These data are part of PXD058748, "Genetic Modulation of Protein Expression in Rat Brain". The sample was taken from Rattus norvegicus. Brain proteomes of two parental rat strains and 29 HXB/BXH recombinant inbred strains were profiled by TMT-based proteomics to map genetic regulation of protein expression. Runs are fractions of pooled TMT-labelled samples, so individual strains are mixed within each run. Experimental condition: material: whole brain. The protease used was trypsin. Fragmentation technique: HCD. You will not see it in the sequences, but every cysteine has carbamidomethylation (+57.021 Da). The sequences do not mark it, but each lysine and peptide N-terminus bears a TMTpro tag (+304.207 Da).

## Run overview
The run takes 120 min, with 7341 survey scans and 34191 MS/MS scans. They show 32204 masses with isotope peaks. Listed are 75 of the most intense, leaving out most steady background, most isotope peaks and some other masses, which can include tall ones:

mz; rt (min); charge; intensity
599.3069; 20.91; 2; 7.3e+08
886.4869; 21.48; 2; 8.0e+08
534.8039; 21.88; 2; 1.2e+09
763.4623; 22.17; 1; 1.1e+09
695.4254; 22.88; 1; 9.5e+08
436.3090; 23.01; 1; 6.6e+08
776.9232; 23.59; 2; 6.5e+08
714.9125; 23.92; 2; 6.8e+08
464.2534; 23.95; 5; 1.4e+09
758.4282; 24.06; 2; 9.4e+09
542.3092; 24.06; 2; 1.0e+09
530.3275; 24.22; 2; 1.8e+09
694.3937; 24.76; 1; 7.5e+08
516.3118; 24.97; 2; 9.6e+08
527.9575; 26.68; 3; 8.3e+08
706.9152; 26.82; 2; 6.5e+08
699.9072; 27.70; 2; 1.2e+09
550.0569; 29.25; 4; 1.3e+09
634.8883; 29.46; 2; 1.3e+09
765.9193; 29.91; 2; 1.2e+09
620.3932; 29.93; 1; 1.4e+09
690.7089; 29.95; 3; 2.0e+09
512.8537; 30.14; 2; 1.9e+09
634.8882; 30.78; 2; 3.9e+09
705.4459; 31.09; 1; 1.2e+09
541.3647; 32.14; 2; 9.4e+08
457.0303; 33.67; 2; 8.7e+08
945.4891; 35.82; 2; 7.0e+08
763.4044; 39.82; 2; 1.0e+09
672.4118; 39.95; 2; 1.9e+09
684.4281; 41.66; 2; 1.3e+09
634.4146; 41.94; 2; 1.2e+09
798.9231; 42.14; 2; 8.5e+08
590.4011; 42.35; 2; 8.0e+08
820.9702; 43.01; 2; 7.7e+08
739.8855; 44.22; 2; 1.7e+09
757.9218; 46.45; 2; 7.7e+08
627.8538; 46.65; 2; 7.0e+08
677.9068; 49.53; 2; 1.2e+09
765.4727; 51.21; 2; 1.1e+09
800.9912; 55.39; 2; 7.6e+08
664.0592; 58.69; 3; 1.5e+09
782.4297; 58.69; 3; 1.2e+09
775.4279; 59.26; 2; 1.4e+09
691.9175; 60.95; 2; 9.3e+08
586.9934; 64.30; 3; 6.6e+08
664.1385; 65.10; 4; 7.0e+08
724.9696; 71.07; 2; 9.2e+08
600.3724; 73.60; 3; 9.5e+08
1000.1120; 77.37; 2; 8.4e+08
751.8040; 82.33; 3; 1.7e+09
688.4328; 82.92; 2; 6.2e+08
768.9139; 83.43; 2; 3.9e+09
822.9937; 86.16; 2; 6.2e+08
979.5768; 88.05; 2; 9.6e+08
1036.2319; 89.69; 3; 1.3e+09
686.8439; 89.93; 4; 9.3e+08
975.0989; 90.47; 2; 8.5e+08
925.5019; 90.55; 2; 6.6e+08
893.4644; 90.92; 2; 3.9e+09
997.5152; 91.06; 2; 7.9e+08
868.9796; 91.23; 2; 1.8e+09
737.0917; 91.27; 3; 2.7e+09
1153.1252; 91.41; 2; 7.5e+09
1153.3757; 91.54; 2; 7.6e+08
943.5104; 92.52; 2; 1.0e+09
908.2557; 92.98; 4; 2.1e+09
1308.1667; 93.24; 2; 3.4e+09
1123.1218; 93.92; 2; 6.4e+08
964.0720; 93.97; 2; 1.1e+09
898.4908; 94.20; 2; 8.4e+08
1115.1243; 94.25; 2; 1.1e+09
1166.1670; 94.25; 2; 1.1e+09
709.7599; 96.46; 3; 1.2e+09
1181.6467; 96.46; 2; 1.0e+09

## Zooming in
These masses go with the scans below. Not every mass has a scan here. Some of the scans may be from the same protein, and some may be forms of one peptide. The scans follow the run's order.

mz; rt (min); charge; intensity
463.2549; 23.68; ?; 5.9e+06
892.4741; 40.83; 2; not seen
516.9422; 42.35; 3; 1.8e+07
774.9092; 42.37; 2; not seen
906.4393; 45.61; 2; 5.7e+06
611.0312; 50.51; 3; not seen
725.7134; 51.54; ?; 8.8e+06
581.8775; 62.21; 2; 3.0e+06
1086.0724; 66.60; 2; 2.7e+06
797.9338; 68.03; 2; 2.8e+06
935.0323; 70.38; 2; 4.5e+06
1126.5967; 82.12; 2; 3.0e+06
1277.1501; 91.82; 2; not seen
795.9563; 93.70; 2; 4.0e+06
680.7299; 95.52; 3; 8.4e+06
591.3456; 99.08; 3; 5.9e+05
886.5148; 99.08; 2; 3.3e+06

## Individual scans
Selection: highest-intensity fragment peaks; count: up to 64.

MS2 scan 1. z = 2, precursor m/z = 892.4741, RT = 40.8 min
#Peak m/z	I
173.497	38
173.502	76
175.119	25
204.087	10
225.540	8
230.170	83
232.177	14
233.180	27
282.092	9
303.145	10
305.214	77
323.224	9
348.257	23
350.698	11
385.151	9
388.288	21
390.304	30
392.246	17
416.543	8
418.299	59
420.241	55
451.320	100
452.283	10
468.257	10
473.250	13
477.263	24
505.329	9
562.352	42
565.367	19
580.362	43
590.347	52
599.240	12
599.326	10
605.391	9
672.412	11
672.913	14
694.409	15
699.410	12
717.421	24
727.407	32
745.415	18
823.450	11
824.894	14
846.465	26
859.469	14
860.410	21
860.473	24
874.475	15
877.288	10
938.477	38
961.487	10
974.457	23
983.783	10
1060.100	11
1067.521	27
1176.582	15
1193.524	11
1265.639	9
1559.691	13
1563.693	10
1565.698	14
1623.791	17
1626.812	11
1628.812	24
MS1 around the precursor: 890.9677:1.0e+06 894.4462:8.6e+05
Best hit: LFEEDEHEK - 99%
Marked peaks: 451.320 y1, 305.214 tag ion, 418.299 b1, 580.362 y2, 562.352 y2-H2O, 938.477 b5, 390.304 a1, 1067.521 b6, 846.465 y4, 717.421 y3, 565.367 b2, 694.409 b3, 699.410 y3-H2O, 823.450 b4, 961.487 y5

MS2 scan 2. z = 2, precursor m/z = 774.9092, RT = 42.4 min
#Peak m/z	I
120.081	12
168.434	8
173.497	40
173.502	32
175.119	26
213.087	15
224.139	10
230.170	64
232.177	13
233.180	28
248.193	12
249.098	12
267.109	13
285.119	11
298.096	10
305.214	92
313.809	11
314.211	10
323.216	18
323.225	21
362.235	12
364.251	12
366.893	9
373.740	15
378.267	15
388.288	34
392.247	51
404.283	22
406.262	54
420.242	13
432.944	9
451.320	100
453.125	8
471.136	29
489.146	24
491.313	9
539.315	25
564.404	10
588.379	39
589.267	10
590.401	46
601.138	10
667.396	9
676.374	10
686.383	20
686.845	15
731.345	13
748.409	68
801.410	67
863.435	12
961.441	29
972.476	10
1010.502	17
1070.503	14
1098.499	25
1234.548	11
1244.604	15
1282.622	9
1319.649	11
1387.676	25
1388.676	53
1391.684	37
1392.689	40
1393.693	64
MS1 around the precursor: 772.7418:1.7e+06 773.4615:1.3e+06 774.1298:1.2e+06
Best hit: SFFDCHK - 99%
Marked peaks: 451.320 y1, 305.214 tag ion, 748.409 y3, 801.410 b4, 392.247 b1, 588.379 y2, 961.441 b5, 539.315 b2, 1098.499 b6, 686.383 b3, 1010.502 y5, 1070.503 a6, 364.251 a1, 863.435 y4, 120.081 imm. F

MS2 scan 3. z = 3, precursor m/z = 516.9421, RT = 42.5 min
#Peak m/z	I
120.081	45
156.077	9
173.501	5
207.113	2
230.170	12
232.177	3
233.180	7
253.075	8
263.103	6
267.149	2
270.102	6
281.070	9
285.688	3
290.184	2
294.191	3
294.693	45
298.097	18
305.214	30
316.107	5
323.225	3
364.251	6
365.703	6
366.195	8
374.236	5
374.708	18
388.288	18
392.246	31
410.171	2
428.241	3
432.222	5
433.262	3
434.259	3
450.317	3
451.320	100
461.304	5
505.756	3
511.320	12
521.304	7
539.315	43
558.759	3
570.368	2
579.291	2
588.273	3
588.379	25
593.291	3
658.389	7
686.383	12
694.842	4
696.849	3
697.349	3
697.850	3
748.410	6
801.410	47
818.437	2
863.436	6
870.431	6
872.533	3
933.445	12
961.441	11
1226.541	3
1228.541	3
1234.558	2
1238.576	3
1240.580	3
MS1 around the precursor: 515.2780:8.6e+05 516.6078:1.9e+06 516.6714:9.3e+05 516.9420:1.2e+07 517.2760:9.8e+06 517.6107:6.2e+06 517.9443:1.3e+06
Same neutral mass as scan 2, at another charge and at about the same time. Shared peaks include that scan's b2, b3, b4, b5, y1, y2, y3 and y4.
Best hit: SFFDCHK - 99%
Marked peaks: 451.320 y1, 801.410 b4, 120.081 imm. F, 294.693 y2^2, 539.315 b2, 392.246 b1, 305.214 tag ion, 588.379 y2, 374.708 y3^2, 298.097 internal CH, 686.383 b3, 511.320 a2, 933.445 a5, 961.441 b5, 366.195 y3-NH3^2, 658.389 a3, 521.304 b2-H2O, 270.102 internal CH-CO, 748.410 y3, 863.436 y4, 364.251 a1, 263.103 internal FD, 432.222 y4^2, 505.756 y5^2, 579.291 y6^2, 410.171 internal FFD, 570.368 y2-H2O

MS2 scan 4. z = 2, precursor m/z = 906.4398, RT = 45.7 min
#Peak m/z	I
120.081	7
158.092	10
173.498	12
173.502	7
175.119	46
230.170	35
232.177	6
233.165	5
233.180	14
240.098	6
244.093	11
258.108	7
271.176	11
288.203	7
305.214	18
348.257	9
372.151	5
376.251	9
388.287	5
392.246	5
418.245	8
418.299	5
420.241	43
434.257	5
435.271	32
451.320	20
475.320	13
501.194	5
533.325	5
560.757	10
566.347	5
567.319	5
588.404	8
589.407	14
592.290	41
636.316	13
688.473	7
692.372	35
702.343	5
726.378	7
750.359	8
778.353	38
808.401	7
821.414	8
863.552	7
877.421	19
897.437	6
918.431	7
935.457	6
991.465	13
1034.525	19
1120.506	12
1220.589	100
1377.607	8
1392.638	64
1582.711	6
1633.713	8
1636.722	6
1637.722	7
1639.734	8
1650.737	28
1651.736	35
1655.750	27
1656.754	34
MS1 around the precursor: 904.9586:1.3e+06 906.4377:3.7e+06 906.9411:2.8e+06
Best hit: DGDGEVNEQEFLR - 99%
Marked peaks: 1220.589 y10, 1392.638 y12, 175.119 y1, 420.241 b1, 592.290 b3, 778.353 b5, 692.372 y5, 435.271 y3, 1034.525 y8, 877.421 b6, 305.214 tag ion, 991.465 b7, 1120.506 b8, 244.093 internal NE, 271.176 y2-NH3, 158.092 y1-NH3, 750.359 a5, 418.245 y3-NH3, 821.414 y6, 1377.607 b10, 120.081 imm. F, 258.108 internal EQ, 288.203 y2, 918.431 y7-NH3, 897.437 p-H2O^2, 935.457 y7, 240.098 internal EQ-H2O, 501.194 internal NEQE, 372.151 internal NEQ, 392.246 a1

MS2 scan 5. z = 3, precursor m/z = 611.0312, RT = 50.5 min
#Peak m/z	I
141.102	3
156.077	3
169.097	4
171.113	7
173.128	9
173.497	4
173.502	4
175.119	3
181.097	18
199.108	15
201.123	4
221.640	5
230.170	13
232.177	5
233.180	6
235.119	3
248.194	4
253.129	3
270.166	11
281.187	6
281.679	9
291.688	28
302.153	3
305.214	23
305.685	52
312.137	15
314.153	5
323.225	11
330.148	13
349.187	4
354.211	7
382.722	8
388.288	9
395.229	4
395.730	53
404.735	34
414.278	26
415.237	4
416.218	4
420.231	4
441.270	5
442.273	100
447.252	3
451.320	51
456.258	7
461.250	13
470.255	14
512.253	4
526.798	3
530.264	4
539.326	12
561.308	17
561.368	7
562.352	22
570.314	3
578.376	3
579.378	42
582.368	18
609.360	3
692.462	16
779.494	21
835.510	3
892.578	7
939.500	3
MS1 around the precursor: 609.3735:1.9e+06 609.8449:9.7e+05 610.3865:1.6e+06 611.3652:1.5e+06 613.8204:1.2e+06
Best hit: HPAPTMLSIQK - 99%
Marked peaks: 442.273 b1, 395.730 b5-H2O^2, 305.685 b3^2, 451.320 y1, 579.378 y2, 404.735 b5^2, 414.278 a1, 305.214 tag ion, 562.352 y2-NH3, 779.494 y4, 181.097 internal PT-H2O, 582.368 a3, 561.308 b8-H2O^2, 692.462 y3, 199.108 internal PT, 312.137 internal PTM-H2O, 470.255 b6^2, 330.148 internal PTM, 461.250 b6-H2O^2, 539.326 b2, 270.166 b2^2, 281.679 y2-NH3^2, 173.128 internal LS-CO, 171.113 internal PT-CO, 354.211 b4^2, 892.578 y5, 561.368 y2-H2O, 221.640 b1^2, 530.264 internal PTMLS, 201.123 internal LS, 169.097 internal PA, 526.798 b7^2, 141.102 internal PA-CO, 570.314 b8^2, 939.500 b6

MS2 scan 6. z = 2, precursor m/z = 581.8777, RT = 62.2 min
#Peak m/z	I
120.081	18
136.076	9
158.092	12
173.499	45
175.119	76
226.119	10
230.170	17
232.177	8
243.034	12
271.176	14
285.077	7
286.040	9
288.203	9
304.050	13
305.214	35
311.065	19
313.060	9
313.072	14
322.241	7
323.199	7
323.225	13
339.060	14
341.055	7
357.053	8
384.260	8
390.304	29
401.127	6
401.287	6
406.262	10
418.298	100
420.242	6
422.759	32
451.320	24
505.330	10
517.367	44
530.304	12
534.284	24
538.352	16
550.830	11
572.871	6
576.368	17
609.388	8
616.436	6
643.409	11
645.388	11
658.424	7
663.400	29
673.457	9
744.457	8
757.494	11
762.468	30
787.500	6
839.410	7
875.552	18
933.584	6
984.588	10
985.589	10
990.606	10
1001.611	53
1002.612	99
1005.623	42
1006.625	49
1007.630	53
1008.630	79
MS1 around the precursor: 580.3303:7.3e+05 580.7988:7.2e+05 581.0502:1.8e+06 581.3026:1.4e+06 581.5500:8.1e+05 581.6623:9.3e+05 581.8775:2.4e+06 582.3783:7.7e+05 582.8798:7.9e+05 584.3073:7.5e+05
Best hit: TVASVLLR - 99%
Marked peaks: 175.119 y1, 305.214 tag ion, 762.468 b5, 663.400 b4, 875.552 b6, 576.368 b3, 271.176 y2-NH3, 158.092 y1-NH3, 645.388 b4-H2O, 757.494 y7, 406.262 b1, 505.330 b2, 288.203 y2, 384.260 y3-NH3, 744.457 b5-H2O, 658.424 y6, 572.871 p-H2O^2, 401.287 y3

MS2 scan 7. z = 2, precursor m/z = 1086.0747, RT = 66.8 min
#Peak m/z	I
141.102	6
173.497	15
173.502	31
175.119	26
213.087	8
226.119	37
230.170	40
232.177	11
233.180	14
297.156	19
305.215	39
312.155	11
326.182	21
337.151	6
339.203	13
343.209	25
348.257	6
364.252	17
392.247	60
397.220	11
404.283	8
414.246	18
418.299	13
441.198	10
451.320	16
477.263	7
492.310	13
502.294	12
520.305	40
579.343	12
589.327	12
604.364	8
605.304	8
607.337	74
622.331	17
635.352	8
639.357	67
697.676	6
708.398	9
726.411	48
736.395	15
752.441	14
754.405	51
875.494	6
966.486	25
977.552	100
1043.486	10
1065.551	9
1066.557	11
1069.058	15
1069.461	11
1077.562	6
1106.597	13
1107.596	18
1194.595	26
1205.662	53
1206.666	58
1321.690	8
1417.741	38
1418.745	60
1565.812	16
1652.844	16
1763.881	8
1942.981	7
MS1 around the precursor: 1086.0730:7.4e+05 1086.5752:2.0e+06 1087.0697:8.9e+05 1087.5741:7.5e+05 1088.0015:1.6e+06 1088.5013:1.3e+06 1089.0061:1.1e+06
Best hit: SQSFPDVEPQLPQAPAR - 99%
Marked peaks: 977.552 y9, 607.337 b3, 639.357 y6, 392.247 b1, 1418.745 y13 13C, 1206.666 y11 13C, 1205.662 y11, 754.405 b4, 726.411 a4, 520.305 b2, 305.215 tag ion, 1417.741 y13, 226.119 internal PQ, 175.119 y1, 1194.595 b8, 343.209 y3, 966.486 b6, 326.182 y3-NH3, 297.156 internal PQA, 414.246 y4, 1107.596 y10 13C, 622.331 y6-NH3, 364.252 a1, 736.395 b4-H2O, 752.441 y7, 492.310 a2, 1106.597 y10, 339.203 internal PQL, 579.343 a3, 502.294 b2-H2O, 589.327 b3-H2O, 1066.557 b7 13C, 397.220 y4-NH3, 312.155 internal PDV, 441.198 internal PDVE, 1065.551 b7, 635.352 internal PQLPQA, 213.087 internal PD, 1077.562 p-NH3^2

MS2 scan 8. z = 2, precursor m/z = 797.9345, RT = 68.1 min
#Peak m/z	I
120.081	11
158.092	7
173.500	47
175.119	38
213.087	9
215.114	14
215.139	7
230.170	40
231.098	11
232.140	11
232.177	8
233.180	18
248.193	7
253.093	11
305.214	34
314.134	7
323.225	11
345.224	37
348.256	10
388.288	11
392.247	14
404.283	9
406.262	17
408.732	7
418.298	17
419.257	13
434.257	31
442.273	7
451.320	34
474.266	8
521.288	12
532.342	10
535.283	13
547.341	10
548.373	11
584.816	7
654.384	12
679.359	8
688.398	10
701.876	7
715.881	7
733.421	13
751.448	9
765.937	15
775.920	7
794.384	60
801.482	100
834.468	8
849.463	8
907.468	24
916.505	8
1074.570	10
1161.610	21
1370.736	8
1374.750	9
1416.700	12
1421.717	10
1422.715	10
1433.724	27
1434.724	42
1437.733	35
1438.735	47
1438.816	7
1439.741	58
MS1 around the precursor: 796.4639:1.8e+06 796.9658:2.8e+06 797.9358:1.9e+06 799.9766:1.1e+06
Best hit: ESSADILTEIGR - 99%
Marked peaks: 801.482 y7, 794.384 b5, 175.119 y1, 345.224 y3, 305.214 tag ion, 434.257 b1, 907.468 b6, 1161.610 y11, 406.262 a1, 215.114 y2-NH3, 521.288 b2, 232.140 y2, 1074.570 y10, 688.398 y6, 916.505 y8, 474.266 y4, 679.359 b4, 158.092 y1-NH3

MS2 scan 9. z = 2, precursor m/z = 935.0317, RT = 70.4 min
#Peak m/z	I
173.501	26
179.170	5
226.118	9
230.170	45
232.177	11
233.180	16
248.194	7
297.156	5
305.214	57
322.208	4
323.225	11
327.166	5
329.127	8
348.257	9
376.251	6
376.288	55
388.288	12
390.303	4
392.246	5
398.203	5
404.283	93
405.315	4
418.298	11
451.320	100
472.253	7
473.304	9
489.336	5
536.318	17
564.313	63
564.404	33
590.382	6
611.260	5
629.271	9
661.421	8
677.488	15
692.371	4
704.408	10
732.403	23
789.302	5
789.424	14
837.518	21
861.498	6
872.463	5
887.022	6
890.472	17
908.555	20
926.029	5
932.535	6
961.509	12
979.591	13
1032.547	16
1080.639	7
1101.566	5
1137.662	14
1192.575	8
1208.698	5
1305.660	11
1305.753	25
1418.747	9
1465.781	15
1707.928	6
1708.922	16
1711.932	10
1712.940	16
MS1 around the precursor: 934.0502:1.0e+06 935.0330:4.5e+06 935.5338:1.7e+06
Best hit: VCPAGTAACLLK - 99%
Marked peaks: 451.320 y1, 404.283 b1, 564.313 b2, 305.214 tag ion, 376.288 a1, 564.404 y2, 1305.753 y10, 732.403 b4, 837.518 y4, 908.555 y5, 536.318 a2, 890.472 b6, 1032.547 b8, 1465.781 y11, 677.488 y3, 1137.662 y8, 789.424 b5, 979.591 y6, 961.509 b7, 1305.660 b10, 704.408 a4, 226.118 internal PAG, 1418.747 b11, 329.127 internal CPA, 1192.575 b9, 1080.639 y7, 327.166 internal PAGT, 1208.698 y9, 926.029 p-H2O^2, 872.463 b6-H2O, 398.203 internal PAGTA

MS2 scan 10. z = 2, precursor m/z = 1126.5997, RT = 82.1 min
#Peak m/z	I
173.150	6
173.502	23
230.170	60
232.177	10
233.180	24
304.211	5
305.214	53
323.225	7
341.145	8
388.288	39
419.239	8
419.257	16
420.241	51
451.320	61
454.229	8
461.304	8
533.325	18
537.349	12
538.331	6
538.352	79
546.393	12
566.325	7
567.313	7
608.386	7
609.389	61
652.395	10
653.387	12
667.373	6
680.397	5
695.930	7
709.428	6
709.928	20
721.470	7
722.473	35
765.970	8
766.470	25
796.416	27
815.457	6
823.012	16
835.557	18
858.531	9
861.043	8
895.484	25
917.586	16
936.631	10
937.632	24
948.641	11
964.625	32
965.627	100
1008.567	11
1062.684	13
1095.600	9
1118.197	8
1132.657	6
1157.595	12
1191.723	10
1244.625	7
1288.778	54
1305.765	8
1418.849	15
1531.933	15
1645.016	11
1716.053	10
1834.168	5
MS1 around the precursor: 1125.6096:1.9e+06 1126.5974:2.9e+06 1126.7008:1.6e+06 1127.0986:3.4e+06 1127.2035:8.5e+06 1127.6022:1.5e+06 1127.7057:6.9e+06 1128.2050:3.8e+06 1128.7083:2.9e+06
Best hit: NFTEVLSPNMYNSK - 99%
Marked peaks: 538.352 y2, 451.320 y1, 305.214 tag ion, 796.416 b4, 895.484 b5, 419.257 b1, 1157.595 y7, 1008.567 b6, 652.395 y3, 1095.600 b7, 1244.625 y8, 566.325 b2, 667.373 b3, 815.457 y4, 538.331 a2
Looks chimeric with: DLKPENLLLASK/2 at m/z 1127.20, with 533.325 b2, 609.389 y3, 722.473 y4, 835.557 y5, 948.641 y6, 965.627 b3, 1062.684 b4, 1191.723 b5, 1288.778 y9, 1305.765 b6, 1418.849 b7, 1531.933 b8, 1645.016 b9, 1716.053 b10, 1834.168 y11

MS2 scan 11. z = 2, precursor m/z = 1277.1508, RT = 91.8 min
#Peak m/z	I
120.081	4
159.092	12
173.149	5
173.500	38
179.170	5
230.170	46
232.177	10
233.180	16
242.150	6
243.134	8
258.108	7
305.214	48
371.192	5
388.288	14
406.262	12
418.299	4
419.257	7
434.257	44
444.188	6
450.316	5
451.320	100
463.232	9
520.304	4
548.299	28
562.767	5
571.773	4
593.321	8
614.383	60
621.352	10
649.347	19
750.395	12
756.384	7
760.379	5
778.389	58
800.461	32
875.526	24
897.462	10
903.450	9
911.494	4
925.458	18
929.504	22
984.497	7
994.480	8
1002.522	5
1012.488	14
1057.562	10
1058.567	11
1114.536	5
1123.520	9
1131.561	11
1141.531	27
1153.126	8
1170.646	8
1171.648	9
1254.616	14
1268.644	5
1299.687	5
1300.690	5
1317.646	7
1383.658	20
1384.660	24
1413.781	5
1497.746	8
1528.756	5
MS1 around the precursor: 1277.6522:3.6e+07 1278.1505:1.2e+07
Best hit: ENTEFSELELQEWYK - 99%
Marked peaks: 451.320 y1, 614.383 y2, 778.389 b4, 305.214 tag ion, 434.257 b1, 800.461 y3, 548.299 b2, 1141.531 b7, 1384.660 b9 13C, 929.504 y4, 1383.658 b9, 649.347 b3, 925.458 b5, 1012.488 b6, 1254.616 b8, 406.262 a1, 159.092 imm. W, 750.395 a4, 1058.567 y5 13C, 621.352 a3, 1057.562 y5, 897.462 a5, 1123.520 b7-H2O, 1171.648 y6 13C, 994.480 b6-H2O, 1170.646 y6, 243.134 internal EL, 984.497 a6, 258.108 internal QE, 444.188 internal QEW, 242.150 internal LQ, 1268.644 p-NH3^2, 371.192 internal ELQ, 760.379 b4-H2O, 1300.690 y7 13C, 1299.687 y7, 520.304 a2, 911.494 y4-H2O, 120.081 imm. F

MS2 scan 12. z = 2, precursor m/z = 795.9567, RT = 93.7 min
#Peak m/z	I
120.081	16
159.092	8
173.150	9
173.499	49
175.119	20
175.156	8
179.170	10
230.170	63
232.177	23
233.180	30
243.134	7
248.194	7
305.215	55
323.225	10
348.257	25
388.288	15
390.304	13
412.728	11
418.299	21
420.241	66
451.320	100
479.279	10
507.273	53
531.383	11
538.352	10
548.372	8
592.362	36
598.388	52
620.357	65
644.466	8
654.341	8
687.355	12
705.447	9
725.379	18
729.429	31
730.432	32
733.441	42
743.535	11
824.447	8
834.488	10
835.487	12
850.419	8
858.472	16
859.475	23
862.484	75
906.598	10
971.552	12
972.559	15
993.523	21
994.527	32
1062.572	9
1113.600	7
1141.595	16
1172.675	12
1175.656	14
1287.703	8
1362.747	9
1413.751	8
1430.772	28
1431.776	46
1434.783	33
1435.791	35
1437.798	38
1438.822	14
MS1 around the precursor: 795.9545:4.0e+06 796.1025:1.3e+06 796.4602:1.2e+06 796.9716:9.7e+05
Best hit: DSLLEMFK - 99%
Marked peaks: 451.320 y1, 862.484 b5, 420.241 b1, 620.357 b3, 305.215 tag ion, 507.273 b2, 598.388 y2, 733.441 b4, 592.362 a3, 729.429 y3, 993.523 b6, 120.081 imm. F, 858.472 y4, 971.552 y5, 834.488 a5, 479.279 a2, 705.447 a4

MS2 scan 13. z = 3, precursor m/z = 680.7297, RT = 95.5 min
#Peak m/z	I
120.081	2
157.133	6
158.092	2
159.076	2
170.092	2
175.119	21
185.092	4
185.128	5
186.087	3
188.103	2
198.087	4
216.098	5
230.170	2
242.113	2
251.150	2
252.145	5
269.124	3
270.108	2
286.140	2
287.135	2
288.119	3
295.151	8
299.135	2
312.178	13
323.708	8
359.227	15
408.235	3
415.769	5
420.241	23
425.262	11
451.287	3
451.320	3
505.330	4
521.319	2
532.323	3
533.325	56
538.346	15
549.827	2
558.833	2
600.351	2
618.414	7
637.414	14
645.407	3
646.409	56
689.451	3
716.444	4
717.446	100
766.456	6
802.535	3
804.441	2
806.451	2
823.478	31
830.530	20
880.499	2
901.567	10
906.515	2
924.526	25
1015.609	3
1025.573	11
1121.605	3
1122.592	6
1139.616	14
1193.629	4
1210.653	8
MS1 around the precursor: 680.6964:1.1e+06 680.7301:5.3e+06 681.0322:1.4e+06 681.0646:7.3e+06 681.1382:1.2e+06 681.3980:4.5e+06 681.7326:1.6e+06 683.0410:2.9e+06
Best hit: DLIALANTTGEVLLHR - 99%
Marked peaks: 717.446 b4, 646.409 b3, 533.325 b2, 823.478 y7, 924.526 y8, 420.241 b1, 175.119 y1, 830.530 b5, 538.346 y4, 637.414 y5, 1139.616 y10, 312.178 y2, 425.262 y3, 1025.573 y9, 901.567 b6, 1210.653 y11, 295.151 y2-NH3, 618.414 a3, 766.456 y6, 1122.592 y10-NH3, 157.133 internal IA-CO, 185.128 internal IA, 216.098 internal NT, 1193.629 y11-NH3, 505.330 a2, 198.087 internal NT-H2O, 186.087 internal AN, 408.235 y3-NH3, 689.451 a4, 1015.609 b7, 288.119 internal TGE, 802.535 a5, 1121.605 y10-H2O, 269.124 internal ANT-H2O, 251.150 internal LH, 286.140 internal GEV, 158.092 y1-NH3, 521.319 y4-NH3, 806.451 y7-NH3, 188.103 internal NT-CO, 287.135 internal ANT, 159.076 internal TG, 906.515 y8-H2O, 270.108 internal TGE-H2O

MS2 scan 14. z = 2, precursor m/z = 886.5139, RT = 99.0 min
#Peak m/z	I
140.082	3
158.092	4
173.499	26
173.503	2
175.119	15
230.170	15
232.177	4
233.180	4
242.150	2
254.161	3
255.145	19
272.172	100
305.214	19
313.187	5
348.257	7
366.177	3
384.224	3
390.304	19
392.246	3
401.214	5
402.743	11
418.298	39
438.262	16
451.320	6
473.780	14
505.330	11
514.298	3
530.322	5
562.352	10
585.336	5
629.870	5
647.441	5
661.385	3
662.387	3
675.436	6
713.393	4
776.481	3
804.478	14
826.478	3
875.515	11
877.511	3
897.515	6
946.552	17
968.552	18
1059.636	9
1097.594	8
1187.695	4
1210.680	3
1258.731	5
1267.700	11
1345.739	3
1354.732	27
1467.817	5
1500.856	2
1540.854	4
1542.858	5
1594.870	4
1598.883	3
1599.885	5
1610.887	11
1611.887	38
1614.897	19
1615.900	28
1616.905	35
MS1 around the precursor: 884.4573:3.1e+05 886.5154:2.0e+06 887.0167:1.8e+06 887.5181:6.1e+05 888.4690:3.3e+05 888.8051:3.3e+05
Best hit: LSGLEAALQALEPR - 99%
Marked peaks: 272.172 y2, 418.298 b1, 1354.732 y13, 390.304 a1, 305.214 tag ion, 255.145 y2-NH3, 968.552 y9, 946.552 b7, 175.119 y1, 804.478 b5, 1267.700 y12, 505.330 b2, 875.515 b6, 562.352 b3, 1059.636 b8, 1097.594 y10, 897.515 y8, 675.436 b4, 585.336 y5, 1258.731 b10, 647.441 a4, 313.187 internal ALQ, 401.214 y3, 1187.695 b9, 713.393 y6, 158.092 y1-NH3, 826.478 y7, 877.511 p-H2O^2, 514.298 y4, 776.481 a5, 1210.680 y11, 254.161 y2-H2O, 384.224 internal AALQ, 242.150 internal LQ, 1500.856 b12

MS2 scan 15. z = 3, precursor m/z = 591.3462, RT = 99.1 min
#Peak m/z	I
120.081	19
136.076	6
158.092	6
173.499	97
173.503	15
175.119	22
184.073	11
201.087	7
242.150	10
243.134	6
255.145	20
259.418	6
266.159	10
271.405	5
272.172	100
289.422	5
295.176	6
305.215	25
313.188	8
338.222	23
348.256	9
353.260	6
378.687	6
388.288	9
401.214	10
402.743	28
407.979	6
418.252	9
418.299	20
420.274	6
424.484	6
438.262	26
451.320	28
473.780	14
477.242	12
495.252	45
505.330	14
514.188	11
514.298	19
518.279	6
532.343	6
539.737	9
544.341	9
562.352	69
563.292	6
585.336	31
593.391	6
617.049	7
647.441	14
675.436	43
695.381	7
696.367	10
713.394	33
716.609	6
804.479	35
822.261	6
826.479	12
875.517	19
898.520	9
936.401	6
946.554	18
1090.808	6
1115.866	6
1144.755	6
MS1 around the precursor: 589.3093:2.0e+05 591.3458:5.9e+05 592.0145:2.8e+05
Same neutral mass as scan 14, in a different charge state and at about the same time. The peaks in common include scan 14's b7, y1, y2, y3, y4, y5, y6 and y7.
Best hit: LSGLEAALQALEPR - 99%
Marked peaks: 272.172 y2, 562.352 b3, 675.436 b4, 804.479 b5, 713.394 y6, 585.336 y5, 305.215 tag ion, 175.119 y1, 255.145 y2-NH3, 418.299 b1, 875.517 b6, 514.298 y4, 946.554 b7, 647.441 a4, 505.330 b2, 826.479 y7, 401.214 y3, 242.150 internal LQ, 696.367 y6-NH3, 544.341 b3-H2O, 313.188 internal ALQ, 201.087 internal EA, 695.381 y6-H2O, 158.092 y1-NH3, 243.134 internal LE

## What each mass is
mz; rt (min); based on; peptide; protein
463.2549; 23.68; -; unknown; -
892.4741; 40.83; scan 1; LFEEDEHEK; Pakap
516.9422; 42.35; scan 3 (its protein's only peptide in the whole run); SFFDCHK; Scpep1 (rests on one peptide)
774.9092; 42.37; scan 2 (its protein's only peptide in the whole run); SFFDCHK; Scpep1 (rests on one peptide)
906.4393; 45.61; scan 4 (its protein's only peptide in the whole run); DGDGEVNEQEFLR; Cetn2 (rests on one peptide)
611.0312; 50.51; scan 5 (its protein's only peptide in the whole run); HPAPTMLSIQK; Tcerg1 (rests on one peptide)
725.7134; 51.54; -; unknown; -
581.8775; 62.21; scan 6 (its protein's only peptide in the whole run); TVASVLLR; Fryl (rests on one peptide)
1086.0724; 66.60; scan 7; SQSFPDVEPQLPQAPAR; Tns1
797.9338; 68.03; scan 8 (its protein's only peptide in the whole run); ESSADILTEIGR; Tmem109 (rests on one peptide)
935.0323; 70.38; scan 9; VCPAGTAACLLK; Igf2r
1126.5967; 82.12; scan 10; NFTEVLSPNMYNSK; Tars3
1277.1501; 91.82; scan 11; ENTEFSELELQEWYK; Hpca
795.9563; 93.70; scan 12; DSLLEMFK; Tars3
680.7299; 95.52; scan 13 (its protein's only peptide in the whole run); DLIALANTTGEVLLHR; Anapc4 (rests on one peptide)
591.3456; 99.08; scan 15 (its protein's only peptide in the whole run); LSGLEAALQALEPR; Sptbn4 (rests on one peptide)
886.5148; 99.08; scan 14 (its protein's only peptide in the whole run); LSGLEAALQALEPR; Sptbn4 (rests on one peptide)

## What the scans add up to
- Scans 10 and 12: 2 peptides of threonine--tRNA ligase (Tars3, A0A8I6AAW1). These scans cover residues 291-298 and 435-448 of its 790 residues.